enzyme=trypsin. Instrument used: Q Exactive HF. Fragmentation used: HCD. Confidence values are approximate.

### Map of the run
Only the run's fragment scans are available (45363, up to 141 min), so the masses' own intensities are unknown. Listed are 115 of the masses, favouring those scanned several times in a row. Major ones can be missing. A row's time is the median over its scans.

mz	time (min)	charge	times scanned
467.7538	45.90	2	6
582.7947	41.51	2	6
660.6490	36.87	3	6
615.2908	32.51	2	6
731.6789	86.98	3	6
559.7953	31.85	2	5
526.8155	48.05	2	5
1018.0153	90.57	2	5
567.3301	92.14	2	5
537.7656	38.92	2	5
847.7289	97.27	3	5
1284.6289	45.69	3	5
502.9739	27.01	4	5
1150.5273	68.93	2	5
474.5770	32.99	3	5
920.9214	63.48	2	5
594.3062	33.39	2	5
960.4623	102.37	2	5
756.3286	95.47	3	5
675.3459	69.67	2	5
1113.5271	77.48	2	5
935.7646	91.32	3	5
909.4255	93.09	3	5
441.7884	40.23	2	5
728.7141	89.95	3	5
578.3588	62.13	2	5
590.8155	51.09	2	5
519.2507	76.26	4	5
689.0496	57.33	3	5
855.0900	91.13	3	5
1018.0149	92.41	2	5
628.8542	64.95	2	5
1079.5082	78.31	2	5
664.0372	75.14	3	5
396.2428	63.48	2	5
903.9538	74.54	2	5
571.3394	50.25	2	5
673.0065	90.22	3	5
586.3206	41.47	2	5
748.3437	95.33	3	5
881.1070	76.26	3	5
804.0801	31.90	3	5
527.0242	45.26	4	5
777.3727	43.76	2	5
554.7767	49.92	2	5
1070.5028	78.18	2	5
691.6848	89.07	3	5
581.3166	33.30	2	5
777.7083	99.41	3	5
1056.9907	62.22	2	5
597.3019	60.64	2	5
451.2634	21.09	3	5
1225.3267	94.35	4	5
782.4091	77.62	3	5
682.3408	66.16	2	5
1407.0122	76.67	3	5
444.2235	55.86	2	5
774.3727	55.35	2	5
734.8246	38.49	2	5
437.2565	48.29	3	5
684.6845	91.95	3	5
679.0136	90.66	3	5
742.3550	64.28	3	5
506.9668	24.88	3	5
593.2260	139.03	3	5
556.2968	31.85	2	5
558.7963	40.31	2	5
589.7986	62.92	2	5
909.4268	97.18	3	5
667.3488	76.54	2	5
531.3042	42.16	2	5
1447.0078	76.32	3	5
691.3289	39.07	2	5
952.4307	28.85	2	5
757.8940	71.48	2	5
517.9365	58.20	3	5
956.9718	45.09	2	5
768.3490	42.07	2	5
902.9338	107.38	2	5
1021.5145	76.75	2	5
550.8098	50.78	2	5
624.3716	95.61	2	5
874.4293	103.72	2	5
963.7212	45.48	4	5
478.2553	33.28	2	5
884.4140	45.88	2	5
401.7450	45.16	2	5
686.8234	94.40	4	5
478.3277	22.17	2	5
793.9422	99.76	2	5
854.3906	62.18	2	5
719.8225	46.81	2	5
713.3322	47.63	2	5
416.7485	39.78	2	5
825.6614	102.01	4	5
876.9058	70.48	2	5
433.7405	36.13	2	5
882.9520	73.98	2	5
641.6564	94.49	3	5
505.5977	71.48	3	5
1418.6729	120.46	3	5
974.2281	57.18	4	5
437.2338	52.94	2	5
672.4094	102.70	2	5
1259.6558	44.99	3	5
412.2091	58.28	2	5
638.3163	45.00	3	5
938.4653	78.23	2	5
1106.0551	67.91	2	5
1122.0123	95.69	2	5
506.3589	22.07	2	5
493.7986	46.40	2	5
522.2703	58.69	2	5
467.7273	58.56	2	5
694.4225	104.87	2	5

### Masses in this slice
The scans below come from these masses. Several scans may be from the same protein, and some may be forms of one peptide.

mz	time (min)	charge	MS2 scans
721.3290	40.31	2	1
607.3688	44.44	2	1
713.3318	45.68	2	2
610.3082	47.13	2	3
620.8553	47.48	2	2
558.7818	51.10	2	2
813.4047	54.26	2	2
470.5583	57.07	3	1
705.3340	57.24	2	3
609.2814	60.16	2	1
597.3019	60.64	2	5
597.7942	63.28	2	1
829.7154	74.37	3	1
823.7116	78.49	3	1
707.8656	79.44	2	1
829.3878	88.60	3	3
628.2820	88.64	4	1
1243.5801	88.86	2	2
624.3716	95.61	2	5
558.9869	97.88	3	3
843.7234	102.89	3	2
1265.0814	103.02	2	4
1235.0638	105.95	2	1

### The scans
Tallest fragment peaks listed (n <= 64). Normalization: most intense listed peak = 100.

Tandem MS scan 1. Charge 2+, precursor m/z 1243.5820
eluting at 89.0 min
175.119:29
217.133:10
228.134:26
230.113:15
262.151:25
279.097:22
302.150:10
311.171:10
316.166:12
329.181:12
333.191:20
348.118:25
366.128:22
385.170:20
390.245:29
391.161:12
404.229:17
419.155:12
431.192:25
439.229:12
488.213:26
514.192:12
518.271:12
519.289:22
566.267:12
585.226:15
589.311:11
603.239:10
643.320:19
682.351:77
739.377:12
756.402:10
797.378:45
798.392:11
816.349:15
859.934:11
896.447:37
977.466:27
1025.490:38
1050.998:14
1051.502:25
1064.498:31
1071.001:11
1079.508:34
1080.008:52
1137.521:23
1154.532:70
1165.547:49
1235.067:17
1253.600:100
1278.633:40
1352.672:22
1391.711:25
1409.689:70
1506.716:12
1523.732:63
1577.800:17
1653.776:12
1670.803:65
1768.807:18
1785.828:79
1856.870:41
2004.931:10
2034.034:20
Fragment matches:
y1	175.119
y2	262.151
int(DY)	279.097
int(GPF)	302.150
int(PFA)	316.166
y3	390.245
int(PFAD)	431.192
y4	519.289
y5	682.351
y6	797.378
b8	816.349
y7	896.447
y8	1025.490
y18++	1050.998
y18++ isotope	1051.502
y19-NH3++	1071.001
y19++	1079.508
y19++ isotope	1080.008
y9	1154.532
parent-NH3++	1235.067
y10	1253.600
y11	1352.672
y12	1409.689
y13-NH3	1506.716
y13	1523.732
y14-NH3	1653.776
y14	1670.803
y15-NH3	1768.807
y15	1785.828
y16	1856.870
Ranked matches: {"VNDGPFADFNGVVEEVDYEKSR": "firm, 99%"}

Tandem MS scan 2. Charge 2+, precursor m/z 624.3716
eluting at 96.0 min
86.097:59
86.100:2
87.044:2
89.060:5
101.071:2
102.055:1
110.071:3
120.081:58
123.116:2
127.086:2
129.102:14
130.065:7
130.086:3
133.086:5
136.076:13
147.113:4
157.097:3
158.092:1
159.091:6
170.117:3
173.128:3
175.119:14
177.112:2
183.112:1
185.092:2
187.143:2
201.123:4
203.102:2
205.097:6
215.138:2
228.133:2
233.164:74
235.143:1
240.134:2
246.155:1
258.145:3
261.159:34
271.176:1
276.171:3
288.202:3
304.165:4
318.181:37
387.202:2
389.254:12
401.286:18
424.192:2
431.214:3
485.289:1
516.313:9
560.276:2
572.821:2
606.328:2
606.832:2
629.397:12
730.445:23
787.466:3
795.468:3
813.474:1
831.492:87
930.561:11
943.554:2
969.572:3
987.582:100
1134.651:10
Fragment matches:
imm. L/I	86.097
imm. F	120.081
int(GV-CO)	129.102
int(GV)	157.097
y1-NH3	158.092
int(VT-CO)	173.128
y1	175.119
int(VT-H2O)	183.112
int(TT-H2O)	185.092
int(TL-CO)	187.143
int(VT)	201.123
int(TT)	203.102
int(FG)	205.097
int(TL)	215.138
a2	233.164
int(GVT-H2O)	240.134
int(GVT)	258.145
b2	261.159
y2-NH3	271.176
y2	288.202
int(FGV)	304.165
b3	318.181
y3	401.286
int(TTLD)	431.214
y9-H2O++	485.289
y4	516.313
y5	629.397
y6	730.445
y7-H2O	813.474
y7	831.492
y8	930.561
y9-H2O	969.572
y9	987.582
y10	1134.651
Ranked matches: {"LFGVTTLDIIR": "firm, 99%"}

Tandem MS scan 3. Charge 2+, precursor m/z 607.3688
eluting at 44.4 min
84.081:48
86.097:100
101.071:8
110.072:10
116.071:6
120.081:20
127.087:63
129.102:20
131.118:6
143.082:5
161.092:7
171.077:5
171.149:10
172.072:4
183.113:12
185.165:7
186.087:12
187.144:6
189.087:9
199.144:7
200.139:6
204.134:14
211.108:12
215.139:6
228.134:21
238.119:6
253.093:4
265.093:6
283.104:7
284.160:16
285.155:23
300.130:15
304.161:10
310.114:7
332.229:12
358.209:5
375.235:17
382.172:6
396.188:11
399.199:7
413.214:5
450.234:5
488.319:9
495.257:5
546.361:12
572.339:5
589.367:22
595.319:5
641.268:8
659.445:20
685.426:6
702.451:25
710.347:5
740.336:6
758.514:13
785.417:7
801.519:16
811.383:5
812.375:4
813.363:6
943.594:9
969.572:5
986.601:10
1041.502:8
Fragment matches:
imm. K-NH3	84.081
imm. L/I	86.097
imm. Q	101.071
y1-H2O	129.102
a2	200.139
y2	204.134
b2-NH3	211.108
b2	228.134
b3	285.155
int(NGQ)	300.130
y3-NH3	358.209
y3	375.235
b4-NH3	396.188
int(NGQV)	399.199
b4	413.214
y4	488.319
b5-NH3	495.257
y5-NH3	572.339
y5	589.367
y6-NH3	685.426
y6	702.451
y7	801.519
y9-NH3	969.572
y9	986.601
Ranked matches: {"INGQVITIK[Carbamyl]GK": "good, 90%"}

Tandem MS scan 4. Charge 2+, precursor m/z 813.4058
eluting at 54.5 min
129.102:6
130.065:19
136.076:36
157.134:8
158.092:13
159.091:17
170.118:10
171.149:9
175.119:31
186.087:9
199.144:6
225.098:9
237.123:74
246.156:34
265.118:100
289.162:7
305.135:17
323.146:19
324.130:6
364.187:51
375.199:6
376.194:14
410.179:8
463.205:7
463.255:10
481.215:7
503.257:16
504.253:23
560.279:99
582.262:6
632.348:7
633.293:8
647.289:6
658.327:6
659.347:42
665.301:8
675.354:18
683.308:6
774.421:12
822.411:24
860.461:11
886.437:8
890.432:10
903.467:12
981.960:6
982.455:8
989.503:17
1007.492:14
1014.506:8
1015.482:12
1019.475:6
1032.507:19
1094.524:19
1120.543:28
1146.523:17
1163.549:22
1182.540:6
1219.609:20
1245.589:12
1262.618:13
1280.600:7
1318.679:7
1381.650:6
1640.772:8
Fragment matches:
imm. Y	136.076
y1-NH3	158.092
int(VV-CO)	171.149
y1	175.119
int(VV)	199.144
a2	237.123
b2	265.118
y2	289.162
b3	364.187
y3	376.194
b4	463.255
y4	504.253
y5-NH3	658.327
y5	675.354
y6	774.421
y7-NH3	886.437
y7	903.467
y8-H2O	1014.506
y8-NH3	1015.482
y8	1032.507
y9-NH3	1146.523
y9	1163.549
y10-NH3	1245.589
y10	1262.618
Ranked matches: {"TYVVMEEVK[Carbamyl]QSNR": "good, 90%"}

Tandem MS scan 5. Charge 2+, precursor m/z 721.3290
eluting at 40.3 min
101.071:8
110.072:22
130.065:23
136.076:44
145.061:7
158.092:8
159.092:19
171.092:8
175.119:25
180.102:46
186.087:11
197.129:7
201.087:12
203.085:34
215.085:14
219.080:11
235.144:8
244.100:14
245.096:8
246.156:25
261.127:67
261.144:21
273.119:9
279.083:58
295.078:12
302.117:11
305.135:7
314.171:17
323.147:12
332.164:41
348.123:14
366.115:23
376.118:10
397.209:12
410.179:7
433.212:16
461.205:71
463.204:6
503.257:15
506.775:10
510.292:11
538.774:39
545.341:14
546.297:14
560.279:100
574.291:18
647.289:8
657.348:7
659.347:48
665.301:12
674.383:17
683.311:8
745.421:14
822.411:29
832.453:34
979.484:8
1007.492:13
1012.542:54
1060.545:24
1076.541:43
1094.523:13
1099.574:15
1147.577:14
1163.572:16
Fragment matches:
y1-NH3	158.092
y1	175.119
b2-CH4SO	215.085
b2	279.083
b3-CH4SO	302.117
b3	366.115
y10-CH4SO++	506.775
y10++	538.774
y5	545.341
y12-NH3++	647.289
y6	674.383
y7	745.421
y8	832.453
y9	979.484
y10-CH4SO	1012.542
y10	1076.541
y11-CH4SO	1099.574
y11	1163.572
Ranked matches: {"MM[Oxidation]SPM[Oxidation]SAEATVVR": "tentative, 55%", "M[Oxidation]MSPM[Oxidation]SAEATVVR": "tentative, 45%"}
These differ only in where the modification sits.

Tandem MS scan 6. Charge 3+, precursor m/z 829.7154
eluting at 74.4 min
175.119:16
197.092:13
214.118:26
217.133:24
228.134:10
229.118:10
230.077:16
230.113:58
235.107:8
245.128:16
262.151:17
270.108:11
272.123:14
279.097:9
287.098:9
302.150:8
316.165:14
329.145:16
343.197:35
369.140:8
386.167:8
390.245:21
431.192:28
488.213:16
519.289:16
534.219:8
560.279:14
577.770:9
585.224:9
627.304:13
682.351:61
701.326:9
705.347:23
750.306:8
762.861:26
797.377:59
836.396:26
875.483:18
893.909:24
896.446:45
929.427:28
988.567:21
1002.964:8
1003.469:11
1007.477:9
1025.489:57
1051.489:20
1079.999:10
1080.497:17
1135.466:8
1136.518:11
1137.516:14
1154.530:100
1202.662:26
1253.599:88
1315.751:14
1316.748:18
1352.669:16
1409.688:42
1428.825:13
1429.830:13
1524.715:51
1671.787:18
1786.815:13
Compared with scan 1, the neutral mass is about 0.97 Da heavier. The peaks in common include that scan's y5, y6, y7, y8, y9, y10, y11 and y12. Moved by the same mass, divided by the ion's charge: that scan's y13 to 1524.715, y14 to 1671.787, y15 to 1786.815, y18++ to 1051.489, y19++ to 1079.999.
Fragment matches:
y1	175.119
b2-NH3	197.092
b2	214.118
int(PF-CO)	217.133
int(VE)	229.118
int(ND)	230.077
int(PF)	245.128
y2	262.151
int(DGP)	270.108
int(N[Deamidated]GV)	272.123
int(DY)	279.097
int(NDG)	287.098
int(GPF)	302.150
int(PFA)	316.165
b3	329.145
b4-NH3	369.140
b4	386.167
y3	390.245
int(PFAD)	431.192
y4	519.289
y9++	577.770
y10++	627.304
y5	682.351
b7	701.326
y12++	705.347
y13++	762.861
y6	797.377
y14++	836.396
y15++	893.909
y7	896.446
y16++	929.427
y17++	1002.964
y17++ isotope	1003.469
y8-H2O	1007.477
y8	1025.489
y18++	1051.489
y19++	1079.999
y19++ isotope	1080.497
b11	1135.466
y9-H2O	1136.518
y20++	1137.516
y9	1154.530
y10	1253.599
y11	1352.669
y12	1409.688
y13	1524.715
y14	1671.787
y15	1786.815
Ranked matches: {"VNDGPFADFN[Deamidated]GVVEEVDYEKSR": "firm, 99%"}

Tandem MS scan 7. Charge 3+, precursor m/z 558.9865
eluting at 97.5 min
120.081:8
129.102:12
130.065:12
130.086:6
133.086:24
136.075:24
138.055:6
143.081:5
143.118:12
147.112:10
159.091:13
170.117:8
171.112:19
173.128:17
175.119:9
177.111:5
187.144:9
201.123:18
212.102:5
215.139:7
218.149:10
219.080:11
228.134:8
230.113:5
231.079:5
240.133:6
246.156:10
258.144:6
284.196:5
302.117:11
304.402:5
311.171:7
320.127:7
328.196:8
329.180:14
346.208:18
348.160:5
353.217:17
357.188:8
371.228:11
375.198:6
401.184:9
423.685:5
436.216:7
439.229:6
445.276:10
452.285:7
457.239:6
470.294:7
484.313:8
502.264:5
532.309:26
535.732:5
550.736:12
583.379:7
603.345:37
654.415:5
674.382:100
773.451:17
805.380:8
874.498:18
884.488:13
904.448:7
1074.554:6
Fragment matches:
y1-H2O	129.102
y1-NH3	130.086
int(AA)	143.081
a2	143.118
y1	147.112
b2	171.112
y2-NH3	201.123
int(AAS-H2O)	212.102
y2	218.149
int(AM[Oxidation])	219.080
int(VQ)	228.134
int(AAS)	230.113
y5-NH3++	258.144
b3	284.196
int(AM[Oxidation]T-H2O)	302.117
int(AM[Oxidation]T)	320.127
y3-H2O	328.196
y3-NH3	329.180
y3	346.208
int(M[Oxidation]TV)	348.160
b4-H2O	353.217
b4	371.228
y4	445.276
b5	484.313
y10-H2O++	502.264
y5	532.309
b6	583.379
y6	603.345
b7	654.415
y7	674.382
y8	773.451
y9	874.498
b9-H2O	884.488
y11-H2O	1074.554
Ranked matches: {"LGLSLVAM[Oxidation]TVAASVQAK": "firm, 99%"}

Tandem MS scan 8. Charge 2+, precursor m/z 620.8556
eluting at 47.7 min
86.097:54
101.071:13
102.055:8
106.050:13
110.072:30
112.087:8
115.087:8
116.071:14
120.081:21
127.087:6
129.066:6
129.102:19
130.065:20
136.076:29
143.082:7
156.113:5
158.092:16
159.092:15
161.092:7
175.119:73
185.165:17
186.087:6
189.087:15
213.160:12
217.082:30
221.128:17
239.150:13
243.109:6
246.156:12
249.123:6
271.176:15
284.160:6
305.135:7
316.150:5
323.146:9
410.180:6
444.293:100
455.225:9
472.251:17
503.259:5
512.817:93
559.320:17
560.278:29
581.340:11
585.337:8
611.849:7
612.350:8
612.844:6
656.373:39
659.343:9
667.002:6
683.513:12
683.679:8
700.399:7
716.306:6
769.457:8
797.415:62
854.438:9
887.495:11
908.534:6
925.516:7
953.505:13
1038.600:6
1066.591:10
Fragment matches:
imm. L/I	86.097
imm. E	102.055
imm. R-NH3	112.087
y1-NH3	158.092
y1	175.119
int(VL-CO)	185.165
a2	189.087
int(VL)	213.160
b2	217.082
y2-NH3	271.176
b3	316.150
y4	444.293
b4-NH3	455.225
b4	472.251
y9++	512.817
y5	559.320
b5	585.337
parent-H2O++	611.849
parent-H2O++ isotope	612.350
y6	656.373
y7	769.457
b7	797.415
b8	854.438
y8-NH3	908.534
a9	925.516
b9	953.505
a10	1038.600
b10	1066.591
Ranked matches: {"SEVRLPN[Deamidated]GVLR": "firm, 99%"}

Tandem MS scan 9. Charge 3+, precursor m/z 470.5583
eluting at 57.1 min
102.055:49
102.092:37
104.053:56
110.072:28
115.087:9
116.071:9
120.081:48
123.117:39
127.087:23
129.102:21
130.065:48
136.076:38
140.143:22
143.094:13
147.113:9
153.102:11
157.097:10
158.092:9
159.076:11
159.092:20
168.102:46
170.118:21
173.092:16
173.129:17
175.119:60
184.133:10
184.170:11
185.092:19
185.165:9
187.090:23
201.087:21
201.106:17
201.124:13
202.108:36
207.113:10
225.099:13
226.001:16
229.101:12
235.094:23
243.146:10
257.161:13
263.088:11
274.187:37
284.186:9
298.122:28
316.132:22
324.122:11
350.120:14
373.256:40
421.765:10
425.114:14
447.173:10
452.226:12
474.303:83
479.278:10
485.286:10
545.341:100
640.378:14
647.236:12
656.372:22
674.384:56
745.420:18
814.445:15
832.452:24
Fragment matches:
imm. E	102.055
imm. M	104.053
int(SP-CO)	157.097
y1-NH3	158.092
int(SA)	159.076
int(AT)	173.092
int(TV-CO)	173.129
y1	175.119
int(SP)	185.092
int(AE)	201.087
int(PM-CO)	201.106
int(TV)	201.124
int(PM)	229.101
a2	235.094
y2-NH3	257.161
b2	263.088
y2	274.187
int(MSP-H2O)	298.122
int(MSP)	316.132
b3	350.120
y3	373.256
b4	447.173
y4	474.303
y5	545.341
b6-H2O	647.236
y6-H2O	656.372
y6	674.384
y7	745.420
y8-H2O	814.445
y8	832.452
Ranked matches: {"MMSPMSAEATVVR": "firm, 99%"}

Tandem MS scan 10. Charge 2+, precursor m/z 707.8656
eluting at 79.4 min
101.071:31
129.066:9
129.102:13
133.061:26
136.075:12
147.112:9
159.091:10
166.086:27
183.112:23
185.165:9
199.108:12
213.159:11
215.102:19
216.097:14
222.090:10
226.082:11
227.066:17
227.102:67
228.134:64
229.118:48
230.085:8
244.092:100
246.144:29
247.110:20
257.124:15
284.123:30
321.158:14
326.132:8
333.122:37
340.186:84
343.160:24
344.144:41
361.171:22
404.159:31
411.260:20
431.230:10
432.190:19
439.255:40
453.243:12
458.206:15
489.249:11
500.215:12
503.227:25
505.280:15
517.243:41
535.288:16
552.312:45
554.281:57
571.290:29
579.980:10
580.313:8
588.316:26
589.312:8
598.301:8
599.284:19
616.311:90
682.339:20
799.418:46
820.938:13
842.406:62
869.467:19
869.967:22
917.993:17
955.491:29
Fragment matches:
imm. Q	101.071
b2-CH4SO	183.112
y2-H2O	228.134
y2-NH3	229.118
y2	246.144
b2	247.110
int(GQA)	257.124
int(M[Oxidation]GQ)	333.122
int(LPE)	340.186
y3-H2O	343.160
y3-NH3	344.144
y3	361.171
int(M[Oxidation]GQA)	404.159
b4	432.190
int(PELV)	439.255
b5	503.227
b6-CH4SO	552.312
int(PELVD)	554.281
a6	588.316
b6-H2O	598.301
b6-NH3	599.284
b6	616.311
int(PELVDQ)	682.339
y7	799.418
b8	842.406
b9	955.491
Ranked matches: {"VM[Oxidation]GQALPELVDQV": "firm, 99%"}

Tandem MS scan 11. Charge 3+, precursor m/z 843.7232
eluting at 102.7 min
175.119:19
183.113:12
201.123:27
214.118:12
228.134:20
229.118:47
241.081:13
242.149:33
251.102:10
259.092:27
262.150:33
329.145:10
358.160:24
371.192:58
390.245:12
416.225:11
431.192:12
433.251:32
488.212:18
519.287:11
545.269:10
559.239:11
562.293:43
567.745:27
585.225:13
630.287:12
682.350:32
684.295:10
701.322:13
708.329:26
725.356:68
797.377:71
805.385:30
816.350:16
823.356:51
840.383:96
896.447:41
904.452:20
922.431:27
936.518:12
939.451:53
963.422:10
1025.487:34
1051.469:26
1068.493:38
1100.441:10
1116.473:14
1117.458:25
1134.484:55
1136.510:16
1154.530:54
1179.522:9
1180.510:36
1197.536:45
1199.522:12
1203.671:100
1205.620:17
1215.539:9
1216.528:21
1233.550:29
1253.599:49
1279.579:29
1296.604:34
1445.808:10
Relative to scan 1, this peptide measures about 43.00 Da heavier. The peaks in common include scan 1's b8, y1 and y2. Shifted by that mass: scan 1's y3 to 433.251, y4 to 562.293, y5 to 725.356, y6 to 840.383, y7 to 939.451.
Fragment matches:
y1	175.119
int(VE-CO)	201.123
b2	214.118
int(VE)	229.118
int(EE-H2O)	241.081
int(EE)	259.092
y2	262.150
b3	329.145
int(VEE)	358.160
y3-NH3	416.225
int(PFAD)	431.192
y3	433.251
y4-NH3	545.269
y4	562.293
b6	630.287
b7-NH3	684.295
b7	701.322
y5-NH3	708.329
y5	725.356
b8	816.350
y6-NH3	823.356
y6	840.383
y7-NH3	922.431
y7	939.451
b9	963.422
y8-NH3	1051.469
y8	1068.493
b11-H2O	1116.473
b11-NH3	1117.458
b11	1134.484
y9-H2O	1179.522
y9-NH3	1180.510
y9	1197.536
y21++	1215.539
b12-NH3	1216.528
b12	1233.550
y10-NH3	1279.579
y10	1296.604
Ranked matches: {"VNDGPFADFNGVVEEVDYEK[Carbamyl]SR": "good, 90%"}

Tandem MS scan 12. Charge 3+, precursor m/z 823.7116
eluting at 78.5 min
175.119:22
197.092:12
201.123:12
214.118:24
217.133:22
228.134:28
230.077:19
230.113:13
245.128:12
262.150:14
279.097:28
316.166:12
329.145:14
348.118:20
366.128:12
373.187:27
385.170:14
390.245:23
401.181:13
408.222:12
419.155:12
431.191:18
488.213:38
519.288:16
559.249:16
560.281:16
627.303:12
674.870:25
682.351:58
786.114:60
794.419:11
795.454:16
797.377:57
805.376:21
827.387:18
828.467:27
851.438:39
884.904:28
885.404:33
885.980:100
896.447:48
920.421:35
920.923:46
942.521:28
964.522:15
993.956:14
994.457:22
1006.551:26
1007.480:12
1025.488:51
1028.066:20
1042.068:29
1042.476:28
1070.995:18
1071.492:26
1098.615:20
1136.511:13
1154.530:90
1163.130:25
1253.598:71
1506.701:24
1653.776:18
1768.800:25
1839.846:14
Compared with scan 1, the neutral mass is about 17.04 Da lighter. Shared peaks include that scan's y3, y4, y5, y6, y7, y8, y9 and y10. Moved by the same mass, divided by the ion's charge: that scan's y13 to 1506.701, y14 to 1653.776, y15 to 1768.800, y16 to 1839.846, y18++ to 1042.476.
Fragment matches:
y1	175.119
b2-NH3	197.092
b2	214.118
int(PF-CO)	217.133
int(ND)	230.077
int(PF)	245.128
y2	262.150
int(DY)	279.097
int(PFA)	316.166
b3	329.145
int(GPFA)	373.187
y3	390.245
int(FN[Ammonia-loss]GV)	401.181
int(PFAD)	431.191
y4	519.288
y10++	627.303
y5	682.351
y6	797.377
y14++	827.387
y15++	884.904
y15++ isotope	885.404
y7	896.447
y16++	920.421
y16++ isotope	920.923
y17++	993.956
y17++ isotope	994.457
y8-H2O	1007.480
y8	1025.488
y18++	1042.476
y19++	1070.995
y19++ isotope	1071.492
y9-H2O	1136.511
y9	1154.530
y10	1253.598
y13	1506.701
y14	1653.776
y15	1768.800
y16	1839.846
Ranked matches: {"VNDGPFADFN[Ammonia-loss]GVVEEVDYEKSR": "fair, 70%", "something unlisted": "speculative, 30%"}

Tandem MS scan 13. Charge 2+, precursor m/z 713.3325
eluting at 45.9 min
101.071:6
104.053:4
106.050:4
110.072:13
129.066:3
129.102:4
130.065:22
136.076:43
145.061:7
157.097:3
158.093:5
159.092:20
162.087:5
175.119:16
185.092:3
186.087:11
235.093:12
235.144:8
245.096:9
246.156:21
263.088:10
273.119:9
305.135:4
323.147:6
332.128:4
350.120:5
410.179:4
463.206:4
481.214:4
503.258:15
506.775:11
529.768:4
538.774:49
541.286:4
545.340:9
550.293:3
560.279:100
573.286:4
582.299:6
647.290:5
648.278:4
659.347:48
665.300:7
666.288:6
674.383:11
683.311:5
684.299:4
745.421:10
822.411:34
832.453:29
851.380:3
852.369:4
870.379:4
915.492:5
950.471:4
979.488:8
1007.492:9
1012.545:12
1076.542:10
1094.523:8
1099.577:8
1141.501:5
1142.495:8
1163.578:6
Against scan 9, this peptide measures about 16.00 Da heavier. Recurring here: scan 9's b2, b3, y1, y5, y6, y7 and y8.
Fragment matches:
imm. M	104.053
y1-NH3	158.093
y1	175.119
a2	235.093
b2	263.088
int(SPM[Oxidation])	332.128
b3	350.120
y10-CH4SO++	506.775
y10-H2O++	529.768
y10++	538.774
y5	545.340
y11-H2O++	573.286
y6	674.383
y7	745.421
y8	832.453
y9-CH4SO	915.492
y9	979.488
y10-CH4SO	1012.545
y10	1076.542
y11-CH4SO	1099.577
y11	1163.578
Ranked matches: {"MMSPM[Oxidation]SAEATVVR": "firm, 99%"}

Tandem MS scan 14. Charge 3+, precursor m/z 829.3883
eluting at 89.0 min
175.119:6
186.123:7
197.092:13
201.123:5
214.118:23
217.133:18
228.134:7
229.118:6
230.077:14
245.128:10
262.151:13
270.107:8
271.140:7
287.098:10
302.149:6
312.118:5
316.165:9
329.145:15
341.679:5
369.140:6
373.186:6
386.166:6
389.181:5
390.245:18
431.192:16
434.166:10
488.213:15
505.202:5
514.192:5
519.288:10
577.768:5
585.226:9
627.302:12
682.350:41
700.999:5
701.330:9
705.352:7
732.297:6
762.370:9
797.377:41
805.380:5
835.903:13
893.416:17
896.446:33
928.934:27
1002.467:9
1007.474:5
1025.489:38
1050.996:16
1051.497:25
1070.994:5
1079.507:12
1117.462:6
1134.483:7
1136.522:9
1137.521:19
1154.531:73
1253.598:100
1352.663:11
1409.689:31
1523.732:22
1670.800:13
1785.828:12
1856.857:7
The same neutral mass as scan 1, in a different charge state and at about the same time. Recurring here: scan 1's y11, y12, y13, y14, y15, y16, y18++ and y19++.
Fragment matches:
y1	175.119
a2	186.123
b2-NH3	197.092
int(VE-CO)	201.123
b2	214.118
int(PF-CO)	217.133
int(VE)	229.118
int(ND)	230.077
int(PF)	245.128
y2	262.151
int(DGP)	270.107
int(NGV)	271.140
int(NDG)	287.098
int(GPF)	302.149
b3-NH3	312.118
int(PFA)	316.165
b3	329.145
y5++	341.679
b4-NH3	369.140
int(GPFA)	373.186
b4	386.166
y3	390.245
int(PFAD)	431.192
int(DFNG)	434.166
y4	519.288
y9++	577.768
y10++	627.302
y5	682.350
b7	701.330
y12++	705.352
y13++	762.370
y6	797.377
y14++	835.903
y15++	893.416
y7	896.446
y16++	928.934
y17++	1002.467
y8-H2O	1007.474
y8	1025.489
y18++	1050.996
y18++ isotope	1051.497
y19-NH3++	1070.994
y19++	1079.507
b11-NH3	1117.462
b11	1134.483
y9-H2O	1136.522
y9	1154.531
y10	1253.598
y11	1352.663
y12	1409.689
y13	1523.732
y14	1670.800
y15	1785.828
y16	1856.857
Ranked matches: {"VNDGPFADFNGVVEEVDYEKSR": "firm, 99%"}

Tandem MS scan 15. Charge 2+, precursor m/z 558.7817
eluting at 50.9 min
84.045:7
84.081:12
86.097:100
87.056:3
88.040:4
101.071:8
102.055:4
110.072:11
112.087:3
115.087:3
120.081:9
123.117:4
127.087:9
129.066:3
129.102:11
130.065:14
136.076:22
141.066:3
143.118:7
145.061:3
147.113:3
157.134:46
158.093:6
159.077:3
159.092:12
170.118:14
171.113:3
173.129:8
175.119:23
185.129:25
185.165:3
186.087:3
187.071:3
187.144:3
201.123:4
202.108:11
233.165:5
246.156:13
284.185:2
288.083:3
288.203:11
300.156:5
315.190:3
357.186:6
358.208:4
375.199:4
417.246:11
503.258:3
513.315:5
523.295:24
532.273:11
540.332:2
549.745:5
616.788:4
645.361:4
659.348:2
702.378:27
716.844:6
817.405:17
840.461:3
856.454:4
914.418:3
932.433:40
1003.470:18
Fragment matches:
imm. E-H2O	84.045
imm. L/I	86.097
imm. D	88.040
imm. E	102.055
imm. R-NH3	112.087
int(GL-CO)	143.118
a2	157.134
y1-NH3	158.093
int(AD-CO)	159.077
int(GL)	171.113
y1	175.119
b2	185.129
int(AD)	187.071
int(DDG)	288.083
y2	288.203
b3	300.156
y3	417.246
y4	532.273
y5	645.361
y6	702.378
y7	817.405
y8-H2O	914.418
y8	932.433
y9	1003.470
Ranked matches: {"LADDGLDELR": "firm, 99%"}

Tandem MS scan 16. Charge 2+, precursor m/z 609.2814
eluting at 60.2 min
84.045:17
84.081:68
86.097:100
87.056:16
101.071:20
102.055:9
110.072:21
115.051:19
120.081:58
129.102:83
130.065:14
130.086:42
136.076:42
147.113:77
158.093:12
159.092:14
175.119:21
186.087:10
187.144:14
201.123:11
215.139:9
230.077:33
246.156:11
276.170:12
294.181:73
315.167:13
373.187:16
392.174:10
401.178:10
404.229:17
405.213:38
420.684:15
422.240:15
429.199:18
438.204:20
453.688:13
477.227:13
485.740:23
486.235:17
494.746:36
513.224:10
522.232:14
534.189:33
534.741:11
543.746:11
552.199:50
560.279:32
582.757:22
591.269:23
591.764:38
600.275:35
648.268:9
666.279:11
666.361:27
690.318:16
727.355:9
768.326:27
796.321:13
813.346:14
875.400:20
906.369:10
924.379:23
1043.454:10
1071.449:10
Fragment matches: no assignments
Ranked matches: none found

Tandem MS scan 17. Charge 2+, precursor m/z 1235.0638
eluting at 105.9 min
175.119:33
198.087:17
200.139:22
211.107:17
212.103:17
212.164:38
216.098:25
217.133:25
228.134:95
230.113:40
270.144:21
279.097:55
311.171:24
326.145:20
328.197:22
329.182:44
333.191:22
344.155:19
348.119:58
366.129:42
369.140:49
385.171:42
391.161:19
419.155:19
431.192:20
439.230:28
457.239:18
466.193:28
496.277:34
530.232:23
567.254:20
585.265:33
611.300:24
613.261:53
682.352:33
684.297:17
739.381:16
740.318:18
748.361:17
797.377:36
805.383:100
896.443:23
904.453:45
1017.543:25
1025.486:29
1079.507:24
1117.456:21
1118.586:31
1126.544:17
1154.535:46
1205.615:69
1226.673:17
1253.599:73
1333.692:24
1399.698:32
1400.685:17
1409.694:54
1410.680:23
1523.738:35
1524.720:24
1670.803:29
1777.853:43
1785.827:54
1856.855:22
Compared with scan 14, this peptide measures about 17.03 Da lighter. Shared peaks include scan 14's y9, y10, y12, y13, y14, y15, y16 and y19++. Shifted by that mass: that scan's b4 to 369.140, b7 to 684.297, b11 to 1117.456.
Fragment matches:
y1	175.119
b4	369.140
int(PFAD)	431.192
b5	466.193
a6	585.265
b6	613.261
y5	682.352
b7	684.297
y6	797.377
y7	896.443
y8	1025.486
y19++	1079.507
b11	1117.456
y9	1154.535
y10	1253.599
y12	1409.694
y13	1523.738
y14	1670.803
y15	1785.827
y16	1856.855
Ranked matches: {"VN[Ammonia-loss]DGPFADFNGVVEEVDYEKSR": "fair, 70%", "something unlisted": "speculative, 30%"}

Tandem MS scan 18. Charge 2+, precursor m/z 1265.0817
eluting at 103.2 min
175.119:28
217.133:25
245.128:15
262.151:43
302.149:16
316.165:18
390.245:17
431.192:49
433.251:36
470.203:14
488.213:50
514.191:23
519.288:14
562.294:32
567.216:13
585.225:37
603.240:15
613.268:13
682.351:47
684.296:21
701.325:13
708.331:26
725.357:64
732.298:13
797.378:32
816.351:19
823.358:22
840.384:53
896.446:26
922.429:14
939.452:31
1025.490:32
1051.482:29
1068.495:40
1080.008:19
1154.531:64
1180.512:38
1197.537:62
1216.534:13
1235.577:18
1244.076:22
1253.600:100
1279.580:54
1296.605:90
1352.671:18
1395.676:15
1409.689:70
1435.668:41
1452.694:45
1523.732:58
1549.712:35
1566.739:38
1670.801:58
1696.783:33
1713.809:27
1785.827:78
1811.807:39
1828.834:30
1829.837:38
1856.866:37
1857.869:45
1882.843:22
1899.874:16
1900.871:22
Same neutral mass as scan 11, at another charge and at about the same time. Recurring here: that scan's y3, y4, y5, y6, y7, y8, y9 and y10.
Fragment matches:
y1	175.119
int(PF-CO)	217.133
int(PF)	245.128
y2	262.151
int(GPF)	302.149
int(PFA)	316.165
int(PFAD)	431.192
y3	433.251
y4	562.294
b7-NH3	684.296
b7	701.325
y5-NH3	708.331
y5	725.357
b8	816.351
y6-NH3	823.358
y6	840.384
y7-NH3	922.429
y7	939.452
y8	1068.495
y9-NH3	1180.512
y9	1197.537
b12-NH3	1216.534
y10-NH3	1279.580
y10	1296.605
y11	1395.676
y12-NH3	1435.668
y12	1452.694
y13-NH3	1549.712
y13	1566.739
y14-NH3	1696.783
y14	1713.809
y15-NH3	1811.807
y15	1828.834
y15 isotope	1829.837
y16-NH3	1882.843
y16	1899.874
y16 isotope	1900.871
Ranked matches: {"VNDGPFADFNGVVEEVDYEK[Carbamyl]SR": "good, 85%", "something unlisted": "speculative, 15%"}

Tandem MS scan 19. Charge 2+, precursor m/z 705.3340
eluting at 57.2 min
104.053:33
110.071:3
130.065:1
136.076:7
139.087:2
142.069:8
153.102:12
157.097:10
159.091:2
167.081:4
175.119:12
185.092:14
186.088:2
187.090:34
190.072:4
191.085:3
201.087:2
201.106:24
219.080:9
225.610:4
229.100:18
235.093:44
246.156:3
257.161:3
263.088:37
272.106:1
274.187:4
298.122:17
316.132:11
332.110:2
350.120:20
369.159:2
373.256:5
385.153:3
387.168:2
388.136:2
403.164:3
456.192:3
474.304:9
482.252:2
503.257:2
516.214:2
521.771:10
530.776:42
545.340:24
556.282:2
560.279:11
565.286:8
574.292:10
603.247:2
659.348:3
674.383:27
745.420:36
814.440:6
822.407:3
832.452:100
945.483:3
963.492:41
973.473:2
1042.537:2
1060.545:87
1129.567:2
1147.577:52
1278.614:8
The same neutral mass as scan 9, in a different charge state and at about the same time. Recurring here: that scan's y1, y2, y3, y4, y5, y6, y7 and y8.
Fragment matches:
imm. M	104.053
int(SP-CO)	157.097
int(SP-H2O)	167.081
y1	175.119
int(SP)	185.092
int(MS-CO)	191.085
int(AE)	201.087
int(PM-CO)	201.106
int(MS)	219.080
int(PM)	229.100
a2	235.093
y2-NH3	257.161
b2	263.088
y2	274.187
int(MSP-H2O)	298.122
int(MSP)	316.132
b3-H2O	332.110
b3	350.120
y3	373.256
int(PMSA)	387.168
int(SPMS)	403.164
y4	474.304
y9++	482.252
int(PMSAE)	516.214
y10-H2O++	521.771
y10++	530.776
y5	545.340
y11-H2O++	565.286
y11++	574.292
y6	674.383
y7	745.420
y8-H2O	814.440
y8	832.452
y9-H2O	945.483
y9	963.492
y10-H2O	1042.537
y10	1060.545
y11-H2O	1129.567
y11	1147.577
y12	1278.614
Ranked matches: {"MMSPMSAEATVVR": "firm, 99%"}

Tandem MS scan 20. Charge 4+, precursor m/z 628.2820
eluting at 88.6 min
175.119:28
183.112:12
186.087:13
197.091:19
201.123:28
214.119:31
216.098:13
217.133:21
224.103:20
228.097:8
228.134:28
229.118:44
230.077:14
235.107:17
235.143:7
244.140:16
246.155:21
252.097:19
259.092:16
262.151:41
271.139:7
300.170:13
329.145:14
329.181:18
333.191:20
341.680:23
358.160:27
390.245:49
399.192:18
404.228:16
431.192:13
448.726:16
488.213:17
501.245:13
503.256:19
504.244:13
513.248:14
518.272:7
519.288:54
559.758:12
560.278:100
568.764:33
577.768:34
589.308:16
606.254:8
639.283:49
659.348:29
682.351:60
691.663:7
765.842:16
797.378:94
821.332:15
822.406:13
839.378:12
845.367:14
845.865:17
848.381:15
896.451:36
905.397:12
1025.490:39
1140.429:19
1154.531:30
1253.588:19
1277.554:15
Fragment matches: no assignments
Ranked matches: not identified

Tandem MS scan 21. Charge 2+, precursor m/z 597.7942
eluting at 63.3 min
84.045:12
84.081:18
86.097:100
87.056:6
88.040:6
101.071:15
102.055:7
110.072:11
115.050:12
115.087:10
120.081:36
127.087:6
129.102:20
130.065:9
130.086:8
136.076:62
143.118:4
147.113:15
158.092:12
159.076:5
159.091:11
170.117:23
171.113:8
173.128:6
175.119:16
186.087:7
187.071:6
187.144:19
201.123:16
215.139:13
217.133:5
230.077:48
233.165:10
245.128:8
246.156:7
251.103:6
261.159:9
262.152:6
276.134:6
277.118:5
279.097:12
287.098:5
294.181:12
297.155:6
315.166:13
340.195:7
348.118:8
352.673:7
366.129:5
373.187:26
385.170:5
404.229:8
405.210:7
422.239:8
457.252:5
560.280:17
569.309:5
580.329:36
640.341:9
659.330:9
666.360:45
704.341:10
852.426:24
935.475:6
Fragment matches:
imm. Q-NH3	84.045
imm. K-NH3	84.081
imm. L/I	86.097
a2	87.056
imm. D	88.040
imm. Q	101.071
b2	115.050
imm. F	120.081
y1-H2O	129.102
y1-NH3	130.086
y1	147.113
b3	230.077
y2	294.181
int(PFQ)	373.187
y3-H2O	404.229
y3-NH3	405.210
y3	422.239
y10-H2O++	560.280
y4	569.309
y5	666.360
y7	852.426
Ranked matches: {"GGDLGQ[Deamidated]PFQFK": "firm, 98%"}

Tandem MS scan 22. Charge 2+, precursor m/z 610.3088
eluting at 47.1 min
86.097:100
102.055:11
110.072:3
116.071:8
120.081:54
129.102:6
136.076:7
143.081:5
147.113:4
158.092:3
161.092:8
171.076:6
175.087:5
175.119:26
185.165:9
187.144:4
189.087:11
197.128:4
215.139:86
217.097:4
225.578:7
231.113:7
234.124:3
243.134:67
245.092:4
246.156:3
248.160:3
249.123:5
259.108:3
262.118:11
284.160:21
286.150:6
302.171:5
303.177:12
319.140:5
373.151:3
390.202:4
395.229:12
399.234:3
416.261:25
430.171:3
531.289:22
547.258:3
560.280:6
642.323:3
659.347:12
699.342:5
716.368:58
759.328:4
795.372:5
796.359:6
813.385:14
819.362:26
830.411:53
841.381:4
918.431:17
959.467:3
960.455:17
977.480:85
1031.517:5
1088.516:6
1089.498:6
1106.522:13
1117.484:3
Fragment matches:
imm. L/I	86.097
imm. E	102.055
imm. F	120.081
y1-NH3	158.092
y1	175.119
a2	215.139
int(FN-CO)	234.124
b2	243.134
int(FN)	262.118
y2-NH3	286.150
y2	303.177
int(FNG)	319.140
b3	390.202
y3-NH3	399.234
y3	416.261
y4	531.289
y5-NH3	642.323
y5	659.347
y6-NH3	699.342
y6	716.368
y7-NH3	813.385
y7	830.411
y8-H2O	959.467
y8-NH3	960.455
y8	977.480
y9-H2O	1088.516
y9-NH3	1089.498
y9	1106.522
Ranked matches: {"LEFNGQDLQR": "firm, 99%"}

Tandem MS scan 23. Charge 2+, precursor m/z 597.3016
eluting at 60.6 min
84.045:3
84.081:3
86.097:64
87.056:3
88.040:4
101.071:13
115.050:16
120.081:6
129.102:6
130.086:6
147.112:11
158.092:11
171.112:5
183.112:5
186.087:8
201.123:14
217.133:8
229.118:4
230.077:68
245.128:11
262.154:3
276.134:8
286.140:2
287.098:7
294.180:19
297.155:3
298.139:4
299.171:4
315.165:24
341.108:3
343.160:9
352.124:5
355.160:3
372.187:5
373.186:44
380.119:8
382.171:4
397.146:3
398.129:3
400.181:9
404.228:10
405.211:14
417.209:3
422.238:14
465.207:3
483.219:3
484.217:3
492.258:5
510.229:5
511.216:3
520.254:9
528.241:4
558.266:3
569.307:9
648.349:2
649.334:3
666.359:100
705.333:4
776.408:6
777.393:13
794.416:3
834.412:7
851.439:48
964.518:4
Against scan 21, the neutral mass is about 0.99 Da lighter. Recurring here: that scan's b2, b3, y1, y2, y3, y4 and y5. Moved by the same mass: that scan's y7 to 851.439.
Fragment matches:
imm. Q-NH3	84.045
imm. K-NH3	84.081
imm. L/I	86.097
a2	87.056
imm. D	88.040
imm. Q	101.071
b2	115.050
imm. F	120.081
y1-H2O	129.102
y1-NH3	130.086
y1	147.112
int(GQ-CO)	158.092
int(LG)	171.112
int(GQ)	186.087
int(DL-CO)	201.123
int(PF-CO)	217.133
int(DL)	229.118
b3	230.077
int(PF)	245.128
int(FQ)	276.134
int(GDL)	286.140
y2	294.180
int(LGQ)	299.171
a4	315.165
b4	343.160
a5	372.187
int(QPF)	373.186
b5-H2O	382.171
b5	400.181
y3-H2O	404.228
y3-NH3	405.211
y3	422.238
b6-H2O	510.229
b6-NH3	511.216
int(PFQF)	520.254
b6	528.241
y4	569.307
y5-NH3	649.334
y5	666.359
y6-NH3	777.393
y6	794.416
y7-NH3	834.412
y7	851.439
y8	964.518
Ranked matches: {"GGDLGQPFQFK": "firm, 99%"}

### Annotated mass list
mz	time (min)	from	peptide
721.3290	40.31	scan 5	MM[Oxidation]SPM[Oxidation]SAEATVVR (site uncertain)
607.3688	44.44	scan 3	INGQVITIK[Carbamyl]GK
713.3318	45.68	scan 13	MMSPM[Oxidation]SAEATVVR
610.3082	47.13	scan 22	LEFNGQDLQR
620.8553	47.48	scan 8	SEVRLPN[Deamidated]GVLR
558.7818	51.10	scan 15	LADDGLDELR
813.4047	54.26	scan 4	TYVVMEEVK[Carbamyl]QSNR
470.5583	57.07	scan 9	MMSPMSAEATVVR
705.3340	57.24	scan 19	MMSPMSAEATVVR
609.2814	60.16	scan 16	unlabelled
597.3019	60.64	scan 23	GGDLGQPFQFK
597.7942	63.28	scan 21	GGDLGQ[Deamidated]PFQFK
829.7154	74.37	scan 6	VNDGPFADFN[Deamidated]GVVEEVDYEKSR
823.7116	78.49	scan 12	VNDGPFADFN[Ammonia-loss]GVVEEVDYEKSR (uncertain)
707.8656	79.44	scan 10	VM[Oxidation]GQALPELVDQV
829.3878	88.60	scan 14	VNDGPFADFNGVVEEVDYEKSR
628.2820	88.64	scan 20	unlabelled
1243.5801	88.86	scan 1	VNDGPFADFNGVVEEVDYEKSR
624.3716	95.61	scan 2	LFGVTTLDIIR
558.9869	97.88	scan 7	LGLSLVAM[Oxidation]TVAASVQAK
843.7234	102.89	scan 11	VNDGPFADFNGVVEEVDYEK[Carbamyl]SR
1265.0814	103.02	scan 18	VNDGPFADFNGVVEEVDYEK[Carbamyl]SR
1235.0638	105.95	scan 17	VN[Ammonia-loss]DGPFADFNGVVEEVDYEKSR (uncertain)